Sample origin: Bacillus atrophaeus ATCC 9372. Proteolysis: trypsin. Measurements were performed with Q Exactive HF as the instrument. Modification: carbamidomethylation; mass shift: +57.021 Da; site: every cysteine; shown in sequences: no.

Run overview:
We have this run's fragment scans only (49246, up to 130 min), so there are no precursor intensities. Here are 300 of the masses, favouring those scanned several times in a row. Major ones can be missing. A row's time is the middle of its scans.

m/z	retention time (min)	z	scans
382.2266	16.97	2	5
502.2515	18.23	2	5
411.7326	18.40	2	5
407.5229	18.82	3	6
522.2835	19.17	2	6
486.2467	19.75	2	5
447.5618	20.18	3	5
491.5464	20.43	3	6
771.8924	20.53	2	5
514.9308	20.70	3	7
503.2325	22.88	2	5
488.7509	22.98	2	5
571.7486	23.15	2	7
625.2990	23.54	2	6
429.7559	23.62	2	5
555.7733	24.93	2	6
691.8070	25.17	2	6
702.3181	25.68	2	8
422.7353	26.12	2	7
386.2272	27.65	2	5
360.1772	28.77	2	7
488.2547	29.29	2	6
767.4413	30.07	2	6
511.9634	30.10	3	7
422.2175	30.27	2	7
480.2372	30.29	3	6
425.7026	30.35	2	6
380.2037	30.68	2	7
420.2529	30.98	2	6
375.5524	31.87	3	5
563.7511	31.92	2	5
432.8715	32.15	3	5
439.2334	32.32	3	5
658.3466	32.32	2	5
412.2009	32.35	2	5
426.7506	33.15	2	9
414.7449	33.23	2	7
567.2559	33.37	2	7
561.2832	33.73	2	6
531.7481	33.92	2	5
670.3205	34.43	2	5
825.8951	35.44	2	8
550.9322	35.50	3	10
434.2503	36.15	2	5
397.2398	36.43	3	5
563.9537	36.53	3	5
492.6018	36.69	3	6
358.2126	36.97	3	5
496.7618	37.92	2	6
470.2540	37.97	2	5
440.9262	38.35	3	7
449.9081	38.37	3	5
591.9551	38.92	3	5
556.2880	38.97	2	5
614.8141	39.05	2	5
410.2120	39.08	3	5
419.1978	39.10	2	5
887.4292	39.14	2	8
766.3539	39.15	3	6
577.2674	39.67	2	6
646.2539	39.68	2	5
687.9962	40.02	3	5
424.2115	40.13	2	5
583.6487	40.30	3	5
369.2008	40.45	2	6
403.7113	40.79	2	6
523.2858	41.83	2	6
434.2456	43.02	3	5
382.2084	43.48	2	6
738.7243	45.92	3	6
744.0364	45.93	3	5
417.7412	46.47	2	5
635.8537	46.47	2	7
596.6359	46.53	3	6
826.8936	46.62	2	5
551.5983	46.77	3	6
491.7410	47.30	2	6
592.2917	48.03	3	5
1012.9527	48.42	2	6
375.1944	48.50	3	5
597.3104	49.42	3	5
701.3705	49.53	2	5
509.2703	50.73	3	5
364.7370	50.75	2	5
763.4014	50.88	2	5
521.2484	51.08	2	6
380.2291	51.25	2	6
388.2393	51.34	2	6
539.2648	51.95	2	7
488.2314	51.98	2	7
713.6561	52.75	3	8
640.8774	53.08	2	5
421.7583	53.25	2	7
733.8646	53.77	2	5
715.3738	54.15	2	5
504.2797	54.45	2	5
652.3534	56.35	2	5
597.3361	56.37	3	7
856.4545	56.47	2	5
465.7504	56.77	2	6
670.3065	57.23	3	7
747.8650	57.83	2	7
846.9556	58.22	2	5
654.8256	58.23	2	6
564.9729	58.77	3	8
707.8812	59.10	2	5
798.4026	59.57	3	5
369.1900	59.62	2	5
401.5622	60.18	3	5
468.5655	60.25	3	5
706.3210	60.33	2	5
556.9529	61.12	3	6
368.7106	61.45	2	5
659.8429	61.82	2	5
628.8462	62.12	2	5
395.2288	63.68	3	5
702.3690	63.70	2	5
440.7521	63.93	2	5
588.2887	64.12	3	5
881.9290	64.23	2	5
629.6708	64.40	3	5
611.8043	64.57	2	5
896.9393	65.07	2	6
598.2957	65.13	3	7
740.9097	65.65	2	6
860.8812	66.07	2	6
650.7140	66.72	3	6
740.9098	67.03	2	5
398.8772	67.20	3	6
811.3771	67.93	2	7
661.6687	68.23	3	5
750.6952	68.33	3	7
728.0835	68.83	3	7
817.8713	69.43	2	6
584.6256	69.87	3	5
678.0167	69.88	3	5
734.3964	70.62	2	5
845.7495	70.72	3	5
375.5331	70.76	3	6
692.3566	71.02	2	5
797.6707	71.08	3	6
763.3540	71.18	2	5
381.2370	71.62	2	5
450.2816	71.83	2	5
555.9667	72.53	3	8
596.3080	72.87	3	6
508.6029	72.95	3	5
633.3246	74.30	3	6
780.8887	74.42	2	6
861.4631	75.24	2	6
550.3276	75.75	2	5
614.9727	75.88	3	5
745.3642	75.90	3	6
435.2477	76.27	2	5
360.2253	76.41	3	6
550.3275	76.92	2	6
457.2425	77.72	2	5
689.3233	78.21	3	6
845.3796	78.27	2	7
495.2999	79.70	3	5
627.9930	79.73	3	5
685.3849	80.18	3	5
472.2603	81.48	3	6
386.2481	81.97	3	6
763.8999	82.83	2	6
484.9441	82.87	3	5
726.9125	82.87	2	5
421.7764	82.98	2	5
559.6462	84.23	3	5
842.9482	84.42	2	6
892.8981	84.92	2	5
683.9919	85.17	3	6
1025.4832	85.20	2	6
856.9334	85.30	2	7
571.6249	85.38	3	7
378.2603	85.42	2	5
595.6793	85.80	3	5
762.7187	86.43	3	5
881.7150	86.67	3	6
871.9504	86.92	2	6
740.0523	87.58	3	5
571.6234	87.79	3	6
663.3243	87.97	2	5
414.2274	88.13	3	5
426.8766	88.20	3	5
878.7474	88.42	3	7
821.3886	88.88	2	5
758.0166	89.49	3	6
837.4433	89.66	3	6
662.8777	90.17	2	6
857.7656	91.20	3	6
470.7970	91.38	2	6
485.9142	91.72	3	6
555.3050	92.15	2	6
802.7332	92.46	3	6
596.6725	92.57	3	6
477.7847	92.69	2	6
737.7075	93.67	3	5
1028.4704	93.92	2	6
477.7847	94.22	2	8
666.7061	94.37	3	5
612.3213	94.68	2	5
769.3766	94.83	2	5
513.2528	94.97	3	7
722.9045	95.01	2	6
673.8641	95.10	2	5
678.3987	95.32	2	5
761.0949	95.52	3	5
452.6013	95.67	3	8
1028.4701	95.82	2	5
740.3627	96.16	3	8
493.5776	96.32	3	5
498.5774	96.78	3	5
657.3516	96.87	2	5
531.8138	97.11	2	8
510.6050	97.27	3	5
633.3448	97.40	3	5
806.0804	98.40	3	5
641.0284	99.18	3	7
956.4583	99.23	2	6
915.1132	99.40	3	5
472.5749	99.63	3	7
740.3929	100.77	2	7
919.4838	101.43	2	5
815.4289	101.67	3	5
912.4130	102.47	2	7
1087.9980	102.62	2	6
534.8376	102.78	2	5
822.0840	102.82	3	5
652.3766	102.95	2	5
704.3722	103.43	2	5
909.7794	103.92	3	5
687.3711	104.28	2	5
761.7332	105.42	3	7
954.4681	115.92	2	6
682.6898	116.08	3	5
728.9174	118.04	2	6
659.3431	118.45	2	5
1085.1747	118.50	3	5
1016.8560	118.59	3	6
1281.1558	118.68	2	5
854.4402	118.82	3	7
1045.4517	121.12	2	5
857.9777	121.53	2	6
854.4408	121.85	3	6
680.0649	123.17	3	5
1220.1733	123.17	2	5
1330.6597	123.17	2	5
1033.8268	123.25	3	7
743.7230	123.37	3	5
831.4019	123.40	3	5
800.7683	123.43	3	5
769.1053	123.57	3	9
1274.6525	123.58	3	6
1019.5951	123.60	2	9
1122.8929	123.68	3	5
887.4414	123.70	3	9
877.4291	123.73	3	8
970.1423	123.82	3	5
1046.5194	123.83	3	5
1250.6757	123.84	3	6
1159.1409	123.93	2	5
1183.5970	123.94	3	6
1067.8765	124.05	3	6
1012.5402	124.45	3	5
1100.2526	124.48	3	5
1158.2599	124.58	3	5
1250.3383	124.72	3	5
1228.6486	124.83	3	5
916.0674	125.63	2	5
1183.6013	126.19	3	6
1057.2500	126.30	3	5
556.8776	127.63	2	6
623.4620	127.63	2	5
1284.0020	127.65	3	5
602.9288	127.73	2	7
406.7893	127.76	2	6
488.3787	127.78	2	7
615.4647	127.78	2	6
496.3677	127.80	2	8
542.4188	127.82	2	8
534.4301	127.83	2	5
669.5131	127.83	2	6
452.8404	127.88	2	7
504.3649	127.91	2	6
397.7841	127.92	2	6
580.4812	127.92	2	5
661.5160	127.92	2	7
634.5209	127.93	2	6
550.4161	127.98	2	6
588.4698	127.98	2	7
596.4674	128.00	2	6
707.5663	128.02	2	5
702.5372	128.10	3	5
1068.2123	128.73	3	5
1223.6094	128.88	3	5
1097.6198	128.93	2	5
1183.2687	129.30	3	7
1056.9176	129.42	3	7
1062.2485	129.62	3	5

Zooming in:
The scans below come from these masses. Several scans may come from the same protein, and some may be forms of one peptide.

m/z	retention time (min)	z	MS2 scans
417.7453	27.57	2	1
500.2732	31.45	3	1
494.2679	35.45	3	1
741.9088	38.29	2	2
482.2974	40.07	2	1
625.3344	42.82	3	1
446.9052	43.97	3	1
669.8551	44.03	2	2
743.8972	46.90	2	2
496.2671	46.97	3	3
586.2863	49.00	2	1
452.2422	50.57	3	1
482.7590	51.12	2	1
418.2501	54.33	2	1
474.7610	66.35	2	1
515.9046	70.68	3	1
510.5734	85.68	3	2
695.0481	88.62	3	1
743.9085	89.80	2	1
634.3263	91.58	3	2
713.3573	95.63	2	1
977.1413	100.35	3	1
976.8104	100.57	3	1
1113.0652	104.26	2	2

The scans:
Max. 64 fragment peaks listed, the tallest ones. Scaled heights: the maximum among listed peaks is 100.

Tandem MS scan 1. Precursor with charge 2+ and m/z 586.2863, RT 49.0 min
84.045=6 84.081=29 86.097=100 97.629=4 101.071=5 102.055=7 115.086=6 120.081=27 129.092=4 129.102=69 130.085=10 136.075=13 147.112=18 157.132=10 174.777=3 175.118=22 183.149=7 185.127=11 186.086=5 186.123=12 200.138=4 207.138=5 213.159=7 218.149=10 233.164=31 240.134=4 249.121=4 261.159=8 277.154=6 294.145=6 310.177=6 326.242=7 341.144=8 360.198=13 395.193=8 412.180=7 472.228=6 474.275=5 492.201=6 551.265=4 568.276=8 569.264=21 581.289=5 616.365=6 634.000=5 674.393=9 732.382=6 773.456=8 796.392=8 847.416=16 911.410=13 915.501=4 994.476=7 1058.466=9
Explained peaks: 84.045 = imm Q-NH3 | 84.081 = imm K-NH3 | 86.097 = imm L/I | 101.071 = imm Q | 120.081 = imm F | 129.102 = y1-H2O+ | 130.085 = y1-NH3+ | 147.112 = y1+ | 233.164 = a2+ | 261.159 = b2+ | 294.145 = y2+ | 395.193 = y3+ | 581.289 = y5+ | 732.382 = y7-CH4SO+ | 796.392 = y7+ | 847.416 = y8-CH4SO+ | 911.410 = y8+ | 994.476 = y9-CH4SO+ | 1058.466 = y9+
Match: IFDSQSVTM(+15.99)K
ID confidence: 99%

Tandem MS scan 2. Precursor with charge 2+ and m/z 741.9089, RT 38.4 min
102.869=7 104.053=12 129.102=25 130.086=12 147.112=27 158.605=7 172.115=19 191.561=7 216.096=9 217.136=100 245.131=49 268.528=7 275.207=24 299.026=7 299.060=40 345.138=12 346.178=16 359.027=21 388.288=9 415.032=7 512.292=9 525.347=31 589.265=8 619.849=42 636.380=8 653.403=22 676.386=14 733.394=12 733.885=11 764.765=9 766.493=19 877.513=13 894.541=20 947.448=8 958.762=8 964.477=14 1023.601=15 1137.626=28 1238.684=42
Explained peaks: 104.053 = imm M | 129.102 = y1-H2O+ | 130.086 = y1-NH3+ | 147.112 = y1+ | 216.096 = TN internal | 217.136 = a2+ | 245.131 = b2+ | 275.207 = y2+ | 345.138 = TNE internal | 346.178 = b3+ | 388.288 = y3+ | 512.292 = y8++ | 525.347 = y4+ | 589.265 = b5+ | 619.849 = y10++ | 636.380 = y5-NH3+ | 653.403 = y5+ | 676.386 = y11++ | 733.394 = parent-NH3++ | 766.493 = y6+ | 877.513 = y7-NH3+ | 894.541 = y7+ | 1023.601 = y8+ | 1137.626 = y9+ | 1238.684 = y10+
Match: MLTNEQLQHLKK
ID confidence: 99%

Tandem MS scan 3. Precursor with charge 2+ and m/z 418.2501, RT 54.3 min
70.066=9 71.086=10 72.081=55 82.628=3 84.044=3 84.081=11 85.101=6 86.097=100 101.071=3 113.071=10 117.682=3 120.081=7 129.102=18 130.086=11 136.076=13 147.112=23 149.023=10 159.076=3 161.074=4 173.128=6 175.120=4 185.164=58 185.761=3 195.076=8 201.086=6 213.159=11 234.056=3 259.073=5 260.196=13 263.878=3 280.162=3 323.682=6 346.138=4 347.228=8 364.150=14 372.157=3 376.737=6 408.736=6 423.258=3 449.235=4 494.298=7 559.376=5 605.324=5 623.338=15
Explained peaks: 72.081 = imm V | 84.044 = imm E-H2O | 84.081 = imm K-NH3 | 86.097 = imm L/I | 129.102 = y1-H2O+ | 130.086 = y1-NH3+ | 136.076 = imm Y | 147.112 = y1+ | 185.164 = a2+ | 201.086 = EA internal | 213.159 = b2+ | 260.196 = y2+ | 346.138 = EAY-H2O internal | 364.150 = EAY internal | 423.258 = y3+ | 494.298 = y4+ | 605.324 = y5-H2O+ | 623.338 = y5+
Match: VIEAYIK
ID confidence: 99%

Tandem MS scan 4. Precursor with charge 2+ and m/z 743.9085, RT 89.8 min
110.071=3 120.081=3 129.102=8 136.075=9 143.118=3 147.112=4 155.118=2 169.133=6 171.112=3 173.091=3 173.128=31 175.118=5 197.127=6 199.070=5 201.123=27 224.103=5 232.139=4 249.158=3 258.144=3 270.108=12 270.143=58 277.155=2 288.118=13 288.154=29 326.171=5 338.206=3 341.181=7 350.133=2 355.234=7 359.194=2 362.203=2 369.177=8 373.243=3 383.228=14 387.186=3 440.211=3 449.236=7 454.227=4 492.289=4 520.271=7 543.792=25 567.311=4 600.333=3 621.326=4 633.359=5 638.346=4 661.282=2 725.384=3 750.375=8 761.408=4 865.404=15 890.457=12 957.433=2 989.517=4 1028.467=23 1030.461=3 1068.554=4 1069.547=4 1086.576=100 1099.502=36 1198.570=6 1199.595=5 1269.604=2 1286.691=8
Explained peaks: 129.102 = y1-H2O+ | 147.112 = y1+ | 169.133 = PV-CO internal | 173.128 = a2+ | 197.127 = PV internal | 201.123 = b2+ | 258.144 = y2-NH3+ | 270.143 = b3-H2O+ | 288.154 = b3+ | 326.171 = PVE internal | 359.194 = LASS internal | 362.203 = y3+ | 383.228 = b4-H2O+ | 449.236 = y4+ | 454.227 = PVEQ internal | 520.271 = y5+ | 543.792 = y10++ | 567.311 = PVEQL internal | 600.333 = y11++ | 633.359 = y6+ | 638.346 = PVEQLA internal | 761.408 = y7+ | 890.457 = y8+ | 989.517 = y9+ | 1068.554 = y10-H2O+ | 1069.547 = y10-NH3+ | 1086.576 = y10+ | 1286.691 = y12+
Match: SLSIPVEQLASSQK
ID confidence: 99%
Likely also present: ESAVAYDEEFLGR (2+, m/z 743.35): 175.118 = y1+ | 232.139 = y2+ | 288.118 = b3+ | 387.186 = b4+ | 492.289 = y4+ | 750.375 = y6+ | 865.404 = y7+ | 1028.467 = y8+ | 1099.502 = y9+ | 1198.570 = y10+ | 1269.604 = y11+

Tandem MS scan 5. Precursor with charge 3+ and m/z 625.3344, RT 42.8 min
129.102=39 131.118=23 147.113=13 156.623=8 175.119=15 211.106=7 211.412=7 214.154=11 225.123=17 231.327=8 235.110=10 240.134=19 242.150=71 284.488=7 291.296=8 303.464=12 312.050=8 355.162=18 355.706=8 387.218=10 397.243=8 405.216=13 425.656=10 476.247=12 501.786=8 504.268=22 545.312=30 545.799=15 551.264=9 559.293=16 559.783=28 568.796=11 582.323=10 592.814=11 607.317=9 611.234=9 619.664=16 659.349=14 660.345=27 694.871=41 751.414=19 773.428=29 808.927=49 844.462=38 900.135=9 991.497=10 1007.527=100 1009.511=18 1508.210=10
Explained peaks: 175.119 = y1+ | 240.134 = b2-H2O+ | 355.162 = b3-H2O+ | 355.706 = y5++ | 582.323 = y14+++ | 659.349 = y10++ | 694.871 = y11++ | 751.414 = y12++ | 808.927 = y13++
Match: EKDIALDLHEREHLR
ID confidence: 90%

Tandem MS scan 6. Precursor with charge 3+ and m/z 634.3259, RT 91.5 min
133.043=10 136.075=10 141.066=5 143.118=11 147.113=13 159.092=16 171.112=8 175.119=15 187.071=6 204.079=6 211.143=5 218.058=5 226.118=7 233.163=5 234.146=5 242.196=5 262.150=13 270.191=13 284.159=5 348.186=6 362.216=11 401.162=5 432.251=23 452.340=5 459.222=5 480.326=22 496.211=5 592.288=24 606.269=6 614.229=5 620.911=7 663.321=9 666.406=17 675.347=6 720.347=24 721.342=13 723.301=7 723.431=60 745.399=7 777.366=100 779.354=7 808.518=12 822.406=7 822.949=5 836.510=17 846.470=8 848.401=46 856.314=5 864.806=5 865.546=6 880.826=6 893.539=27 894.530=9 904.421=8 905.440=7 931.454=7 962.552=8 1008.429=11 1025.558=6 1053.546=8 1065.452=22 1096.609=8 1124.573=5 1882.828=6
Explained peaks: 133.043 = imm C(cam) | 143.118 = GL-CO internal | 159.092 = imm W | 171.112 = GL internal | 175.119 = y1+ | 211.143 = IP internal | 218.058 = GC internal | 242.196 = a2+ | 262.150 = y2+ | 270.191 = b2+ | 362.216 = b6++ | 432.251 = y4+ | 480.326 = b4+ | 496.211 = y10-NH3++ | 592.288 = y5+ | 663.321 = y6+ | 666.406 = b5+ | 720.347 = y7+ | 723.431 = b6+ | 777.366 = y8+ | 808.518 = a7+ | 836.510 = b7+ | 848.401 = y9+ | 893.539 = b8+ | 1008.429 = y10+ | 1065.452 = y11+
Match: RIPIWGLGCAGGACGLSR
ID confidence: 99%

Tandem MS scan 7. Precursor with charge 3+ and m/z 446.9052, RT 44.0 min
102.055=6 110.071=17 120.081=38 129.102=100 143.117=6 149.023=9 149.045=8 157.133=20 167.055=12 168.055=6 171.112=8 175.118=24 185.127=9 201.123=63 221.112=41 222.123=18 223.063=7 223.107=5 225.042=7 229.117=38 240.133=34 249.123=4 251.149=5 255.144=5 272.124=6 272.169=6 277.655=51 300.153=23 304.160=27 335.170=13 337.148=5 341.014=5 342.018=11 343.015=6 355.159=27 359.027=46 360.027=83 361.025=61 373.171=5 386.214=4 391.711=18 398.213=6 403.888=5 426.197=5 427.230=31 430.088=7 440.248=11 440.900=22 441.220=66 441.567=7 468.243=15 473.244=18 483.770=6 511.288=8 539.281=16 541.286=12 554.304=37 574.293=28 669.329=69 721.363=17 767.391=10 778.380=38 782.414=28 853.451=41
Relative to scan 5, the neutral mass is about 535.29 Da lighter. Recurring here: that scan's y1+. Shifted by that mass, divided by the ion's charge: scan 5's y10++ to 391.711 (y6++ here), y11++ to 427.230 (y7++ here), y12++ to 483.770 (y8++ here), y13++ to 541.286 (y9++ here), y14+++ to 403.888 (y10+++ here).
Explained peaks: 102.055 = a1+ | 110.071 = imm H | 157.133 = IA-CO internal | 175.118 = y1+ | 185.127 = IA internal | 201.123 = DI-CO internal | 221.112 = y3++ | 229.117 = DI internal | 240.133 = b2-H2O+ | 251.149 = LH internal | 277.655 = y4++ | 300.153 = DIA internal | 304.160 = y2+ | 335.170 = y5++ | 355.159 = b3-H2O+ | 373.171 = b3+ | 391.711 = y6++ | 403.888 = y10+++ | 427.230 = y7++ | 440.900 = parent-H2O+++ | 441.220 = y3+ | 468.243 = b4-H2O+ | 483.770 = y8++ | 539.281 = b5-H2O+ | 541.286 = y9++ | 554.304 = y4+ | 669.329 = y5+ | 767.391 = b7-H2O+ | 782.414 = y6+ | 853.451 = y7+
Match: EKDIALDLHER
ID confidence: 99%

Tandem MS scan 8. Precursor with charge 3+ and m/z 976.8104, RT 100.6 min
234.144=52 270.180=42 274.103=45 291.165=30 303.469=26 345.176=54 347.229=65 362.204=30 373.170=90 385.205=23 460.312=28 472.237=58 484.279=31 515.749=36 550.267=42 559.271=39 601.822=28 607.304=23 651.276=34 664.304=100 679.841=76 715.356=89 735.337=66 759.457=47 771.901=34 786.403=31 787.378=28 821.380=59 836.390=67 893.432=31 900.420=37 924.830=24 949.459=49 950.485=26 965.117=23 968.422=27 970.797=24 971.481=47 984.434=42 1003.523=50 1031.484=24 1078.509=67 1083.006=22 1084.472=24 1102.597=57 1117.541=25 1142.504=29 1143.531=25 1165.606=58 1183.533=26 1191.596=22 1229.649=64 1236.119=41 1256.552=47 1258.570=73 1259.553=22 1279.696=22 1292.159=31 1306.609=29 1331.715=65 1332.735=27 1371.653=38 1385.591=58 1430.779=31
Explained peaks: 291.165 = y3+ | 345.176 = y4-NH3+ | 362.204 = y4+ | 515.749 = b8++ | 550.267 = b9-H2O++ | 559.271 = b9++ | 607.304 = b10-NH3++ | 651.276 = y6+ | 679.841 = b11++ | 715.356 = b12++ | 771.901 = b13++ | 821.380 = y8+ | 893.432 = b7+ | 949.459 = y18++ | 970.797 = parent-NH3+++ | 984.434 = y9+ | 1117.541 = b9+ | 1142.504 = y11+ | 1256.552 = y12+ | 1385.591 = y13+
Match: EHLRDIEHSLQAIENGTYGICEASGK with an M+1 precursor
ID confidence: 90%

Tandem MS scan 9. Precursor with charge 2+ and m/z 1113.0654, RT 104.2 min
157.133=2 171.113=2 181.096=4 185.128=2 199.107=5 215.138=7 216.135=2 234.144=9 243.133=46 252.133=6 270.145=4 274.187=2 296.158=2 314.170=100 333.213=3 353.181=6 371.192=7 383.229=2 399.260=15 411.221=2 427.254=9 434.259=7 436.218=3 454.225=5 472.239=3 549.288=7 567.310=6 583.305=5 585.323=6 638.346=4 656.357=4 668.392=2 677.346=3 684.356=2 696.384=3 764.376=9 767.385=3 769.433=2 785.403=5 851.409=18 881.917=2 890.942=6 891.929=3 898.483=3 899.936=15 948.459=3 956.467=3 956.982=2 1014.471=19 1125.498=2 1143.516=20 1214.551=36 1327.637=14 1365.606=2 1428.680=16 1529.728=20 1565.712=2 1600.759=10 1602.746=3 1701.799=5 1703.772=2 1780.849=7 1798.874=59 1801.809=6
Explained peaks: 157.133 = AL-CO internal | 171.113 = PT-CO internal | 181.096 = PT-H2O internal | 185.128 = AL internal | 199.107 = PT internal | 215.138 = a2+ | 216.135 = y2-H2O+ | 234.144 = y2+ | 243.133 = b2+ | 252.133 = PTA-H2O internal | 270.145 = PTA internal | 296.158 = b3-H2O+ | 314.170 = b3+ | 333.213 = y3+ | 371.192 = PTAT internal | 383.229 = ALPT internal | 399.260 = a4+ | 411.221 = EALP internal | 427.254 = b4+ | 434.259 = y4+ | 472.239 = PTATT internal | 549.288 = y5+ | 585.323 = PTATTL internal | 668.392 = a7+ | 677.346 = y6+ | 696.384 = b7+ | 764.376 = y7+ | 851.409 = y8+ | 898.483 = b9+ | 899.936 = y17++ | 1014.471 = y9+ | 1125.498 = y10-H2O+ | 1143.516 = y10+ | 1214.551 = y11+ | 1327.637 = y12+ | 1428.680 = y13+ | 1529.728 = y14+ | 1600.759 = y15+ | 1701.799 = y16+ | 1780.849 = y17-H2O+ | 1798.874 = y17+
Match: LEALPTATTLAEYSSQDTVSK
ID confidence: 99%

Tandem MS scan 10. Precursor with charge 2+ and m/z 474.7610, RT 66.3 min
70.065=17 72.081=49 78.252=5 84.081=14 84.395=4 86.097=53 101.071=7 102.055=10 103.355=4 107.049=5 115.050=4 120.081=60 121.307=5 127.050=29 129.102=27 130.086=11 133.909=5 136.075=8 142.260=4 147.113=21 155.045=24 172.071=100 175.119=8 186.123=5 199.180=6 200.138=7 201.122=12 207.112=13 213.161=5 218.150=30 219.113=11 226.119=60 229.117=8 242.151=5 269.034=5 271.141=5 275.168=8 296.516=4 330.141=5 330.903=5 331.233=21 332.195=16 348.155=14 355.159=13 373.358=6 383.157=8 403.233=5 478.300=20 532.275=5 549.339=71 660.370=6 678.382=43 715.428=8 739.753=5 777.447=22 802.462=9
Explained peaks: 72.081 = imm V | 84.081 = imm K-NH3 | 86.097 = imm L/I | 102.055 = imm E | 120.081 = imm F | 129.102 = y1-H2O+ | 130.086 = y1-NH3+ | 147.113 = y1+ | 155.045 = b2-NH3+ | 172.071 = b2+ | 200.138 = y2-H2O+ | 201.122 = y2-NH3+ | 218.150 = y2+ | 219.113 = AF internal | 229.117 = VE internal | 271.141 = b3+ | 330.141 = EAF-H2O internal | 331.233 = y3+ | 332.195 = AFL internal | 348.155 = EAF internal | 383.157 = b4-NH3+ | 403.233 = AFLA internal | 478.300 = y4+ | 549.339 = y5+ | 660.370 = y6-H2O+ | 678.382 = y6+ | 777.447 = y7+
Match: GNVEAFLAK
ID confidence: 99%

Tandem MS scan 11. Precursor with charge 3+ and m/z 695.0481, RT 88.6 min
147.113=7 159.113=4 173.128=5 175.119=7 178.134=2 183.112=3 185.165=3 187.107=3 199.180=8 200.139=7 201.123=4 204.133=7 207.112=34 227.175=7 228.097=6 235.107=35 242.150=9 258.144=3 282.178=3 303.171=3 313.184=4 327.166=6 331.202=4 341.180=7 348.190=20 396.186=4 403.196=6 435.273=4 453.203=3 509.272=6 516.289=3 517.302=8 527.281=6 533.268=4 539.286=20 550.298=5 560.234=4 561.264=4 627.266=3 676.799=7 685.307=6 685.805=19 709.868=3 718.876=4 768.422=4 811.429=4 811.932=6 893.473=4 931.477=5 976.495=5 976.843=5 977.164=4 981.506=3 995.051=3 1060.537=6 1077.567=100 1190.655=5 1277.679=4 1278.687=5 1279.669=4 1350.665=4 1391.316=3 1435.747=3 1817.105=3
Explained peaks: 147.113 = y1+ | 159.113 = SV-CO internal | 173.128 = LS-CO internal | 183.112 = LS-H2O internal | 187.107 = SV internal | 199.180 = IL-CO internal | 201.123 = LS internal | 207.112 = a2+ | 227.175 = IL internal | 235.107 = b2+ | 258.144 = VGT internal | 348.190 = b3+ | 517.302 = y4+ | 539.286 = y9++ | 561.264 = PSYNV internal | 709.868 = y13-NH3++ | 811.429 = y15++ | 811.932 = y15++ iso1 | 893.473 = y7+ | 1060.537 = y9-NH3+ | 1077.567 = y9+ | 1190.655 = y10+ | 1277.679 = y11+ | 1278.687 = y11+ iso1 | 1435.747 = y13+
Match: AYILSVGTSIPSYNVNQKK with an M+1 precursor
ID confidence: 99%

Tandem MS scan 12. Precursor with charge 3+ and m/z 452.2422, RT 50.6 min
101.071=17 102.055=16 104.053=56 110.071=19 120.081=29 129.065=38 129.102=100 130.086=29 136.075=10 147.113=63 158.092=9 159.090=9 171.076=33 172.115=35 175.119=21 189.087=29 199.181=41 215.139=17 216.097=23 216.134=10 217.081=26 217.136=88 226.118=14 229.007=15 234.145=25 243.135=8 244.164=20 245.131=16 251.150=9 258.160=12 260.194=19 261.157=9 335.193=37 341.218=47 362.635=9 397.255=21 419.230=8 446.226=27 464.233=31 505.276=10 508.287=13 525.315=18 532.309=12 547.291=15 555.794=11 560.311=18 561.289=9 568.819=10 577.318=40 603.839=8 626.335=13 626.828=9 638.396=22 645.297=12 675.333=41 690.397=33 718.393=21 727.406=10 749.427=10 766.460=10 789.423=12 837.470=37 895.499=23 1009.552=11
Relative to scan 2, this peptide measures about 128.10 Da lighter. The peaks in common include scan 2's b2+ and y1+. Moved by the same mass: scan 2's y3+ to 260.194 (y2+ here), y4+ to 397.255 (y3+ here), y5+ to 525.315 (y4+ here), y6+ to 638.396 (y5+ here), y7+ to 766.460 (y6+ here).
Explained peaks: 101.071 = imm Q | 102.055 = imm E | 104.053 = imm M | 110.071 = imm H | 129.102 = y1-H2O+ | 130.086 = y1-NH3+ | 147.113 = y1+ | 217.136 = a2+ | 245.131 = b2+ | 260.194 = y2+ | 397.255 = y3+ | 505.276 = y8++ | 508.287 = y4-NH3+ | 525.315 = y4+ | 547.291 = y9-NH3++ | 555.794 = y9++ | 638.396 = y5+ | 749.427 = y6-NH3+ | 766.460 = y6+ | 895.499 = y7+ | 1009.552 = y8+
Match: MLTNEQLQHLK
ID confidence: 99%

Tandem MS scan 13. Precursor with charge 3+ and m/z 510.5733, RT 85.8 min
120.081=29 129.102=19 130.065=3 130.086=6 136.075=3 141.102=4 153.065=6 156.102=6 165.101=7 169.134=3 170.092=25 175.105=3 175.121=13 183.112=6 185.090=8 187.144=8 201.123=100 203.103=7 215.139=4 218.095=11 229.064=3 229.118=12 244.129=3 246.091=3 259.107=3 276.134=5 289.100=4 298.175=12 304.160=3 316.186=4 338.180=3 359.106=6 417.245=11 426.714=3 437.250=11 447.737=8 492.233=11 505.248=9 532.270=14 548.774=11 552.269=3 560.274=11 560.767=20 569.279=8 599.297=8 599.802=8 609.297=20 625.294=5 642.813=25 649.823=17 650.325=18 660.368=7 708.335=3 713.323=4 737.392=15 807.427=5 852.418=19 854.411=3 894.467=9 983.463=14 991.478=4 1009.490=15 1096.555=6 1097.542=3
Explained peaks: 120.081 = imm F | 175.121 = y1+ | 218.095 = a2+ | 229.064 = b2-NH3+ | 246.091 = b2+ | 304.160 = y2+ | 417.245 = y3+ | 447.737 = y7++ | 505.248 = y8++ | 532.270 = y4+ | 560.274 = y9-H2O++ | 560.767 = y9-NH3++ | 569.279 = y9++ | 642.813 = y10++ | 660.368 = y5+ | 708.335 = y11++ | 807.427 = y6+ | 894.467 = y7+ | 991.478 = y8-H2O+ | 1009.490 = y8+
Match: NMFQDSFKDIER
ID confidence: 99%
Likely also present: DITTLMDKGDVYR (3+, m/z 509.59): 229.118 = b2+ | 338.180 = y2+ | 437.250 = y3+ | 609.297 = y5+ | 737.392 = y6+ | 852.418 = y7+ | 983.463 = y8+

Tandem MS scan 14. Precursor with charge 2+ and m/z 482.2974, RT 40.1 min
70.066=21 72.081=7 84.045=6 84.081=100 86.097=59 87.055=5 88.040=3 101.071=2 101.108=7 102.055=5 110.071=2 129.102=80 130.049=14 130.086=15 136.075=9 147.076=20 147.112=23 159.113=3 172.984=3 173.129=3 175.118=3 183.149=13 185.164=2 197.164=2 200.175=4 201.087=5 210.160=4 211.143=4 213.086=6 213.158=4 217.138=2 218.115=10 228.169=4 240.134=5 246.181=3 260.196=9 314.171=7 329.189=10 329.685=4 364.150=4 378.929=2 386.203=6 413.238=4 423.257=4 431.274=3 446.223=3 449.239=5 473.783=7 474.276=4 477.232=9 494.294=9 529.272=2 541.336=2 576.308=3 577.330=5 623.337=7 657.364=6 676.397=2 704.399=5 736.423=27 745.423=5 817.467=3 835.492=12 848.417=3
Against scan 3, this peptide measures about 128.09 Da heavier. The peaks in common include that scan's y1+, y2+, y3+, y4+ and y5+.
Explained peaks: 72.081 = imm V | 84.045 = imm E-H2O | 84.081 = imm K-NH3 | 86.097 = imm L/I | 101.108 = a1+ | 102.055 = imm E | 129.102 = y1-H2O+ | 130.086 = y1-NH3+ | 136.075 = imm Y | 147.112 = y1+ | 200.175 = a2+ | 210.160 = b2-H2O+ | 211.143 = b2-NH3+ | 228.169 = b2+ | 260.196 = y2+ | 314.171 = IEA internal | 364.150 = EAY internal | 413.238 = VIEA internal | 423.257 = y3+ | 473.783 = parent-NH3++ | 477.232 = IEAY internal | 494.294 = y4+ | 541.336 = b5+ | 623.337 = y5+ | 676.397 = a6+ | 704.399 = b6+ | 736.423 = y6+ | 817.467 = b7+ | 835.492 = y7+
Match: KVIEAYIK
ID confidence: 99%

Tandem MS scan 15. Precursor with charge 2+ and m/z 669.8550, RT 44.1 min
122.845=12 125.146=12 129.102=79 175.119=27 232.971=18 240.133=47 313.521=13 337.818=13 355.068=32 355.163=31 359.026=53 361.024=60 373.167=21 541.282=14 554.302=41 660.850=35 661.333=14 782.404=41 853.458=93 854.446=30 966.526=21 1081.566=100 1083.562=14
Same neutral mass as scan 7, in a different charge state and at about the same time. Shared peaks include that scan's b3+, y1+, y4+, y6+, y7+ and y9++.
Explained peaks: 175.119 = y1+ | 240.133 = b2-H2O+ | 355.163 = b3-H2O+ | 373.167 = b3+ | 541.282 = y9++ | 554.302 = y4+ | 660.850 = parent-H2O++ | 661.333 = parent-NH3++ | 782.404 = y6+ | 853.458 = y7+ | 966.526 = y8+ | 1081.566 = y9+
Match: EKDIALDLHER
ID confidence: 99%

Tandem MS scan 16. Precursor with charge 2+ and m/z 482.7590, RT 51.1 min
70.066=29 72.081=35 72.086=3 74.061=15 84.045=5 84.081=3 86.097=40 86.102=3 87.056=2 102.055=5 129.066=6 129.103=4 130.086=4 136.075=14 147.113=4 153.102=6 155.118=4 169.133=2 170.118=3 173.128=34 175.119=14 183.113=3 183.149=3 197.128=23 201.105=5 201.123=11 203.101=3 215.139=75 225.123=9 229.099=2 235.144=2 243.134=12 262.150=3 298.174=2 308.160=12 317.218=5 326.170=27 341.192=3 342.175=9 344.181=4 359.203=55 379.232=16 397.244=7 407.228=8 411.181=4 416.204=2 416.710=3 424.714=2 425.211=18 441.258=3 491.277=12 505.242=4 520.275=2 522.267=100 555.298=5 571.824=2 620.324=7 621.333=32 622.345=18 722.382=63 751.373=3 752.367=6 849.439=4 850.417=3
Explained peaks: 70.066 = imm P | 72.081 = imm V | 74.061 = imm T | 84.045 = imm E-H2O | 86.097 = imm L/I | 102.055 = a1+ | 136.075 = imm Y | 173.128 = TV-CO internal | 175.119 = y1+ | 183.113 = TV-H2O internal | 201.123 = TV internal | 215.139 = a2+ | 225.123 = b2-H2O+ | 243.134 = b2+ | 262.150 = y2+ | 326.170 = b3-H2O+ | 341.192 = y3-H2O+ | 342.175 = y3-NH3+ | 344.181 = b3+ | 359.203 = y3+ | 505.242 = y4-NH3+ | 522.267 = y4+ | 621.333 = y5+ | 722.382 = y6+
Match: EITVYPSR
ID confidence: 99%

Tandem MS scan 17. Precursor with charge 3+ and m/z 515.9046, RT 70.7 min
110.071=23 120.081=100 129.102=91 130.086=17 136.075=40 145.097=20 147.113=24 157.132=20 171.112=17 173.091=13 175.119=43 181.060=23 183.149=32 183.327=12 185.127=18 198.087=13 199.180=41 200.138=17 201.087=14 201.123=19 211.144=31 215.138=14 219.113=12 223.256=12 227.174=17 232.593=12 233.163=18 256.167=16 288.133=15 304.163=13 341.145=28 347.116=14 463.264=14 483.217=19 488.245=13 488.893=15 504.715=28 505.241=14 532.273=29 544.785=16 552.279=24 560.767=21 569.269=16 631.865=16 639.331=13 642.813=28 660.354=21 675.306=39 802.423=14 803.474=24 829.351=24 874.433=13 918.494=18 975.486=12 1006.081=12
Against scan 13, the neutral mass is about 15.99 Da heavier. The peaks in common include that scan's y1+, y2+, y4+, y8++ and y10++.
Explained peaks: 120.081 = imm F | 175.119 = y1+ | 198.087 = b2-CH4SO+ | 304.163 = y2+ | 505.241 = y8++ | 532.273 = y4+ | 560.767 = y9-NH3++ | 642.813 = y10++
Match: NM(+15.99)FQDSFKDIER
ID confidence: 90%

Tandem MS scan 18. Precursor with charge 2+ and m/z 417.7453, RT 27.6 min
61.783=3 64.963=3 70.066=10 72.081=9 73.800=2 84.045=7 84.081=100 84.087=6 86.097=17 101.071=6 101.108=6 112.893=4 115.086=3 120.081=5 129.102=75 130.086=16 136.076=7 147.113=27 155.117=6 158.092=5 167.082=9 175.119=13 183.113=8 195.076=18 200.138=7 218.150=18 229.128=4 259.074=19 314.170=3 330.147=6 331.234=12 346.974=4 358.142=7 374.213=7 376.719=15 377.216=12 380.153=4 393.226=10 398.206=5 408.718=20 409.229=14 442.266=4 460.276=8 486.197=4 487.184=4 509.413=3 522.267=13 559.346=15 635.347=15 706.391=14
Explained peaks: 84.045 = imm E-H2O | 84.081 = imm K-NH3 | 86.097 = imm L/I | 101.108 = a1+ | 120.081 = imm F | 158.092 = y1-NH3+ | 175.119 = y1+ | 183.113 = b2-NH3+ | 200.138 = b2+ | 229.128 = y2-NH3+ | 314.170 = AIE internal | 393.226 = y3+ | 409.229 = parent-NH3++ | 442.266 = b4+ | 522.267 = y4+ | 635.347 = y5+ | 706.391 = y6+
Match: KAIEFAR
ID confidence: 99%

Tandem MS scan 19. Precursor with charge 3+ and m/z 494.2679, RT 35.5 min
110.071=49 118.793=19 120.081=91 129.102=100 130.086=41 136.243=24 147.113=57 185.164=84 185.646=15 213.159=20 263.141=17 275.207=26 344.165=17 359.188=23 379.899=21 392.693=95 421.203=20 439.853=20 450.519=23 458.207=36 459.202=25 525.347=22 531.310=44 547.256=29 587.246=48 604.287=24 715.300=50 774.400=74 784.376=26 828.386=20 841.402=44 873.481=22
Against scan 2, this peptide measures about 2.02 Da lighter. Recurring here: that scan's y1+, y2+ and y4+. Moved by the same mass: scan 2's b5+ to 587.246.
Explained peaks: 110.071 = imm H | 129.102 = y1-H2O+ | 130.086 = y1-NH3+ | 147.113 = y1+ | 275.207 = y2+ | 344.165 = b3-H2O+ | 458.207 = b4-H2O+ | 525.347 = y4+ | 547.256 = b9++ | 587.246 = b5+ | 715.300 = b6+ | 828.386 = b7+
Match: M(+15.99)LTNE(-18.01)QLQHLKK
ID confidence: 55%
Close rivals: M(+15.99)LT(-18.01)NEQLQHLKK (30%)

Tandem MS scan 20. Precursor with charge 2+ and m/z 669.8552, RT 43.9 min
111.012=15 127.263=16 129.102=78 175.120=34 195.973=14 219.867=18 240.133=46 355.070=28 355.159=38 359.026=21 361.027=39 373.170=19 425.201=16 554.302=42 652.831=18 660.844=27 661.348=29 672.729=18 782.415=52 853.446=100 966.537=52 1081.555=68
Same precursor as scan 15 and at about the same time. Shared peaks include scan 15's b3+, y1+, y4+, y6+, y7+, y8+ and y9+.
Explained peaks: 175.120 = y1+ | 240.133 = b2-H2O+ | 355.159 = b3-H2O+ | 373.170 = b3+ | 554.302 = y4+ | 660.844 = parent-H2O++ | 661.348 = parent-NH3++ | 782.415 = y6+ | 853.446 = y7+ | 966.537 = y8+ | 1081.555 = y9+
Match: EKDIALDLHER
ID confidence: 99%

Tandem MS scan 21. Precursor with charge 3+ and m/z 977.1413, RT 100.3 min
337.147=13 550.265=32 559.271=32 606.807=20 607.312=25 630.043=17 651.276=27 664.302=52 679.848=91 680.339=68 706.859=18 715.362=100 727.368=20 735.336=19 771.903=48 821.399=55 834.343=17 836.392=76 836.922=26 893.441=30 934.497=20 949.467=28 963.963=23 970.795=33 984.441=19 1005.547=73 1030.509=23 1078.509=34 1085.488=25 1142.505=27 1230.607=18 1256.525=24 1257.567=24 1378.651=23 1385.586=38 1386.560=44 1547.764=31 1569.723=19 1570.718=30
Explained peaks: 550.265 = b9-H2O++ | 559.271 = b9++ | 606.807 = b10-H2O++ | 607.312 = b10-NH3++ | 651.276 = y6+ | 679.848 = b11++ | 706.859 = b12-NH3++ | 715.362 = b12++ | 771.903 = b13++ | 893.441 = b7+ | 949.467 = y18++ | 963.963 = b17-NH3++ | 970.795 = parent-NH3+++ | 984.441 = y9+ | 1030.509 = b8+ | 1085.488 = y10+ | 1142.505 = y11+ | 1230.607 = b10+ | 1385.586 = y13+ | 1569.723 = y15+ | 1570.718 = y15+ iso1
Match: EHLRDIEHSLQAIENGTYGICEASGK with an M+2 precursor
ID confidence: 90%

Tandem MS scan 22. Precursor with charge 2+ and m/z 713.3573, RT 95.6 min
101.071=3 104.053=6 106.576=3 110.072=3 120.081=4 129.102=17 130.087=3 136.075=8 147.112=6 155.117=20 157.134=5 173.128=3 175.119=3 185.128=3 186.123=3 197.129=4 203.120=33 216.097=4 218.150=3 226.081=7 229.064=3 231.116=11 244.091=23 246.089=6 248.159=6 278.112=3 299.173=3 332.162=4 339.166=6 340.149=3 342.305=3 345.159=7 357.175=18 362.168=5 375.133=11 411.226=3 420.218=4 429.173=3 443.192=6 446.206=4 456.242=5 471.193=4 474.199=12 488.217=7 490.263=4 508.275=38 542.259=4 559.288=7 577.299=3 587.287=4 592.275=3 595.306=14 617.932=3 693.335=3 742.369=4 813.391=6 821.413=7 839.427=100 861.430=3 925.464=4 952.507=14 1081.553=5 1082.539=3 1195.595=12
Explained peaks: 104.053 = imm M | 120.081 = imm F | 129.102 = y1-H2O+ | 130.087 = y1-NH3+ | 136.075 = imm Y | 147.112 = y1+ | 203.120 = a2+ | 216.097 = NE-CO internal | 226.081 = NE-H2O internal | 231.116 = b2+ | 244.091 = NE internal | 246.089 = MN internal | 248.159 = y2+ | 332.162 = PFS internal | 339.166 = NEL-H2O internal | 345.159 = b3+ | 357.175 = NEL internal | 362.168 = PYT internal | 375.133 = MNE internal | 411.226 = y3+ | 420.218 = y7++ | 446.206 = a4+ | 474.199 = b4+ | 488.217 = MNEL internal | 490.263 = y4-H2O+ | 508.275 = y4+ | 559.288 = a5+ | 577.299 = y5-H2O+ | 587.287 = b5+ | 592.275 = PFSPY internal | 595.306 = y5+ | 742.369 = y6+ | 813.391 = b7-H2O+ | 821.413 = y7-H2O+ | 839.427 = y7+ | 952.507 = y8+ | 1081.553 = y9+ | 1195.595 = y10+
Match: VMNELPFSPYTK
ID confidence: 99%

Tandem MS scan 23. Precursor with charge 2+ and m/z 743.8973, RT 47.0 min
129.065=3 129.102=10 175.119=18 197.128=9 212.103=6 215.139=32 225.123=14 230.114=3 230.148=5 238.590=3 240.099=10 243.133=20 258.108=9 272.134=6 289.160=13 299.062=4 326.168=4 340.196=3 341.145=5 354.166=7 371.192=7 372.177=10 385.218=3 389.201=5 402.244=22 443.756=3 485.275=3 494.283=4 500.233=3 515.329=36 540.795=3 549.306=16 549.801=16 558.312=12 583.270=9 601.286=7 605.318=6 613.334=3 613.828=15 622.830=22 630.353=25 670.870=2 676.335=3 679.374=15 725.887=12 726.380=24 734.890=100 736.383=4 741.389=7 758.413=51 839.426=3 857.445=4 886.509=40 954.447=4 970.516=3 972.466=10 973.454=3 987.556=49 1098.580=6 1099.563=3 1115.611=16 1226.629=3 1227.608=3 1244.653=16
Explained peaks: 175.119 = y1+ | 212.103 = QT-H2O internal | 215.139 = a2+ | 225.123 = b2-H2O+ | 230.114 = QT internal | 230.148 = TK internal | 240.099 = EQ-H2O internal | 243.133 = b2+ | 258.108 = EQ internal | 272.134 = y2-NH3+ | 289.160 = y2+ | 354.166 = b3-H2O+ | 371.192 = y6-NH3++ | 372.177 = b3+ | 385.218 = y3-NH3+ | 402.244 = y3+ | 443.756 = y7++ | 485.275 = y8-H2O++ | 494.283 = y8++ | 500.233 = b4+ | 515.329 = y4+ | 549.306 = y9-H2O++ | 549.801 = y9-NH3++ | 558.312 = y9++ | 583.270 = b5-H2O+ | 601.286 = b5+ | 613.334 = y5-NH3+ | 613.828 = y10-H2O++ | 622.830 = y10++ | 630.353 = y5+ | 670.870 = y11-NH3++ | 679.374 = y11++ | 734.890 = parent-H2O++ | 741.389 = y6-NH3+ | 758.413 = y6+ | 839.426 = b7-H2O+ | 857.445 = b7+ | 886.509 = y7+ | 954.447 = b8-H2O+ | 970.516 = y8-NH3+ | 972.466 = b8+ | 987.556 = y8+ | 1098.580 = y9-NH3+ | 1115.611 = y9+ | 1226.629 = y10-H2O+ | 1244.653 = y10+
Match: ELEQTKQDILNR
ID confidence: 99%

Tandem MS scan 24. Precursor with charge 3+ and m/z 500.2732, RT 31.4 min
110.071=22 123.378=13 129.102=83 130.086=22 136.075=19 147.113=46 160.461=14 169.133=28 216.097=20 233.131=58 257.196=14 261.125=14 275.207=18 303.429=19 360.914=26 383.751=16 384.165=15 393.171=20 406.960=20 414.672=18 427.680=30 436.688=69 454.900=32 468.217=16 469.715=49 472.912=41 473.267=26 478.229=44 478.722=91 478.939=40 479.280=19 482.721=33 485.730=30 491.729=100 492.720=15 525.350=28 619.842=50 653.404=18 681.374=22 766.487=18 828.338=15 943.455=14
Compared with scan 2, this peptide measures about 15.99 Da heavier. Shared peaks include scan 2's y1+, y2+, y4+, y5+, y6+ and y10++. Moved by the same mass: scan 2's b2+ to 261.125.
Explained peaks: 110.071 = imm H | 129.102 = y1-H2O+ | 130.086 = y1-NH3+ | 147.113 = y1+ | 233.131 = a2+ | 257.196 = y2-H2O+ | 261.125 = b2+ | 275.207 = y2+ | 383.751 = y6++ | 478.939 = parent-CH4SO+++ | 525.350 = y4+ | 619.842 = y10++ | 653.404 = y5+ | 766.487 = y6+
Match: M(+15.99)LTNEQLQHLKK
ID confidence: 99%

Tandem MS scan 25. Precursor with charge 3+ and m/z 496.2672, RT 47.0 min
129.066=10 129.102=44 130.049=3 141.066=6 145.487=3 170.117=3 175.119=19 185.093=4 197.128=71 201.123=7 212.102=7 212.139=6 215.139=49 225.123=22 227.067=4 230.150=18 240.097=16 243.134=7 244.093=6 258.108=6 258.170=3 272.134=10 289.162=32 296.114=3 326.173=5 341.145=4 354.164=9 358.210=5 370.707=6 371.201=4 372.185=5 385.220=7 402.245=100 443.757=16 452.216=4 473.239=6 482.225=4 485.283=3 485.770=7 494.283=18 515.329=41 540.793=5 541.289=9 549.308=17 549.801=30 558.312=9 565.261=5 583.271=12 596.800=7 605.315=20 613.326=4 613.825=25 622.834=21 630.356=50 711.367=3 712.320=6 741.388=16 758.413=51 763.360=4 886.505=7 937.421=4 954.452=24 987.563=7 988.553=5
The same neutral mass as scan 23, at another charge and at about the same time. Recurring here: that scan's y5+, y6+, y7+, y7++, y8+, y8++, y9++ and y10++.
Explained peaks: 175.119 = y1+ | 212.139 = TK-H2O internal | 215.139 = a2+ | 225.123 = b2-H2O+ | 230.150 = TK internal | 240.097 = EQ-H2O internal | 243.134 = b2+ | 244.093 = QD internal | 258.108 = EQ internal | 258.170 = y4++ | 272.134 = y2-NH3+ | 289.162 = y2+ | 354.164 = b3-H2O+ | 358.210 = QTK internal | 370.707 = y6-H2O++ | 371.201 = y6-NH3++ | 372.185 = KQD internal | 385.220 = y3-NH3+ | 402.245 = y3+ | 443.757 = y7++ | 473.239 = TKQD internal | 482.225 = b4-H2O+ | 485.283 = y8-H2O++ | 485.770 = y8-NH3++ | 494.283 = y8++ | 515.329 = y4+ | 549.308 = y9-H2O++ | 549.801 = y9-NH3++ | 558.312 = y9++ | 583.271 = b5-H2O+ | 613.326 = y5-NH3+ | 613.825 = y10-H2O++ | 622.834 = y10++ | 630.356 = y5+ | 711.367 = b6-H2O+ | 741.388 = y6-NH3+ | 758.413 = y6+ | 886.505 = y7+ | 954.452 = b8-H2O+ | 987.563 = y8+
Match: ELEQTKQDILNR
ID confidence: 99%

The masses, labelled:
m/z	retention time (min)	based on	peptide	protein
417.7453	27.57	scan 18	KAIEFAR	Terpene family molecule synthase (A0ABM5LY68)
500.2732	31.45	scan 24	M(+15.99)LTNEQLQHLKK	Zinc finger DksA/TraR C4-type domain-containing protein (A0ABN3ZFH5)
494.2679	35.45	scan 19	M(+15.99)LTNE(-18.01)QLQHLKK (site uncertain)	Zinc finger DksA/TraR C4-type domain-containing protein (A0ABN3ZFH5)
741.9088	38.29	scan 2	MLTNEQLQHLKK	Zinc finger DksA/TraR C4-type domain-containing protein (A0ABN3ZFH5)
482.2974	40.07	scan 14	KVIEAYIK	Terpene family molecule synthase (A0ABM5LY68)
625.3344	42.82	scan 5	EKDIALDLHEREHLR	Zinc finger DksA/TraR C4-type domain-containing protein (A0ABN3ZFH5)
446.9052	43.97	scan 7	EKDIALDLHER	Zinc finger DksA/TraR C4-type domain-containing protein (A0ABN3ZFH5)
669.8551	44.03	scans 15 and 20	EKDIALDLHER	Zinc finger DksA/TraR C4-type domain-containing protein (A0ABN3ZFH5)
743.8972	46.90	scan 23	ELEQTKQDILNR	Zinc finger DksA/TraR C4-type domain-containing protein (A0ABN3ZFH5)
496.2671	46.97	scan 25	ELEQTKQDILNR	Zinc finger DksA/TraR C4-type domain-containing protein (A0ABN3ZFH5)
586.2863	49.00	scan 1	IFDSQSVTM(+15.99)K	Terpene family molecule synthase (A0ABM5LY68)
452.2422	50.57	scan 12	MLTNEQLQHLK	Zinc finger DksA/TraR C4-type domain-containing protein (A0ABN3ZFH5)
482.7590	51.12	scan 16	EITVYPSR	Zinc finger DksA/TraR C4-type domain-containing protein (A0ABN3ZFH5)
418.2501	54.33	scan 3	VIEAYIK	Terpene family molecule synthase (A0ABM5LY68)
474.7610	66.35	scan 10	GNVEAFLAK	Terpene family molecule synthase (A0ABM5LY68)
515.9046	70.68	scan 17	NM(+15.99)FQDSFKDIER	Terpene family molecule synthase (A0ABM5LY68)
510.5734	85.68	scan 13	NMFQDSFKDIER	Terpene family molecule synthase (A0ABM5LY68)
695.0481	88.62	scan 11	AYILSVGTSIPSYNVNQKK with an M+1 precursor	Terpene family molecule synthase (A0ABM5LY68)
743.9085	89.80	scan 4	SLSIPVEQLASSQK	Terpene family molecule synthase (A0ABM5LY68)
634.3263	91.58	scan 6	RIPIWGLGCAGGACGLSR	Terpene family molecule synthase (A0ABM5LY68)
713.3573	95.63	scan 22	VMNELPFSPYTK	Terpene family molecule synthase (A0ABM5LY68)
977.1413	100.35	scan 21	EHLRDIEHSLQAIENGTYGICEASGK with an M+2 precursor	Zinc finger DksA/TraR C4-type domain-containing protein (A0ABN3ZFH5)
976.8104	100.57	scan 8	EHLRDIEHSLQAIENGTYGICEASGK with an M+1 precursor	Zinc finger DksA/TraR C4-type domain-containing protein (A0ABN3ZFH5)
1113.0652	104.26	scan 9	LEALPTATTLAEYSSQDTVSK	Zinc finger DksA/TraR C4-type domain-containing protein (A0ABN3ZFH5)

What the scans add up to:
- Scans 1, 3, 4, 6, 10, 11, 13, 14, 17, 18 and 22: 10 peptides of Terpene family molecule synthase (BATR1942_08880, A0ABM5LY68). These scans cover residues 2-38, 124-153, 221-230, 263-271 and 290-311 of its 365 residues.
- Scans 2, 5, 7, 8, 9, 12, 15, 16, 19, 20, 21, 23, 24 and 25: 8 peptides of Zinc finger DksA/TraR C4-type domain-containing protein (BATR1942_13230, A0ABN3ZFH5). These scans cover residues 1-24, 63-99, 106-126 and 208-215 of its 239 residues.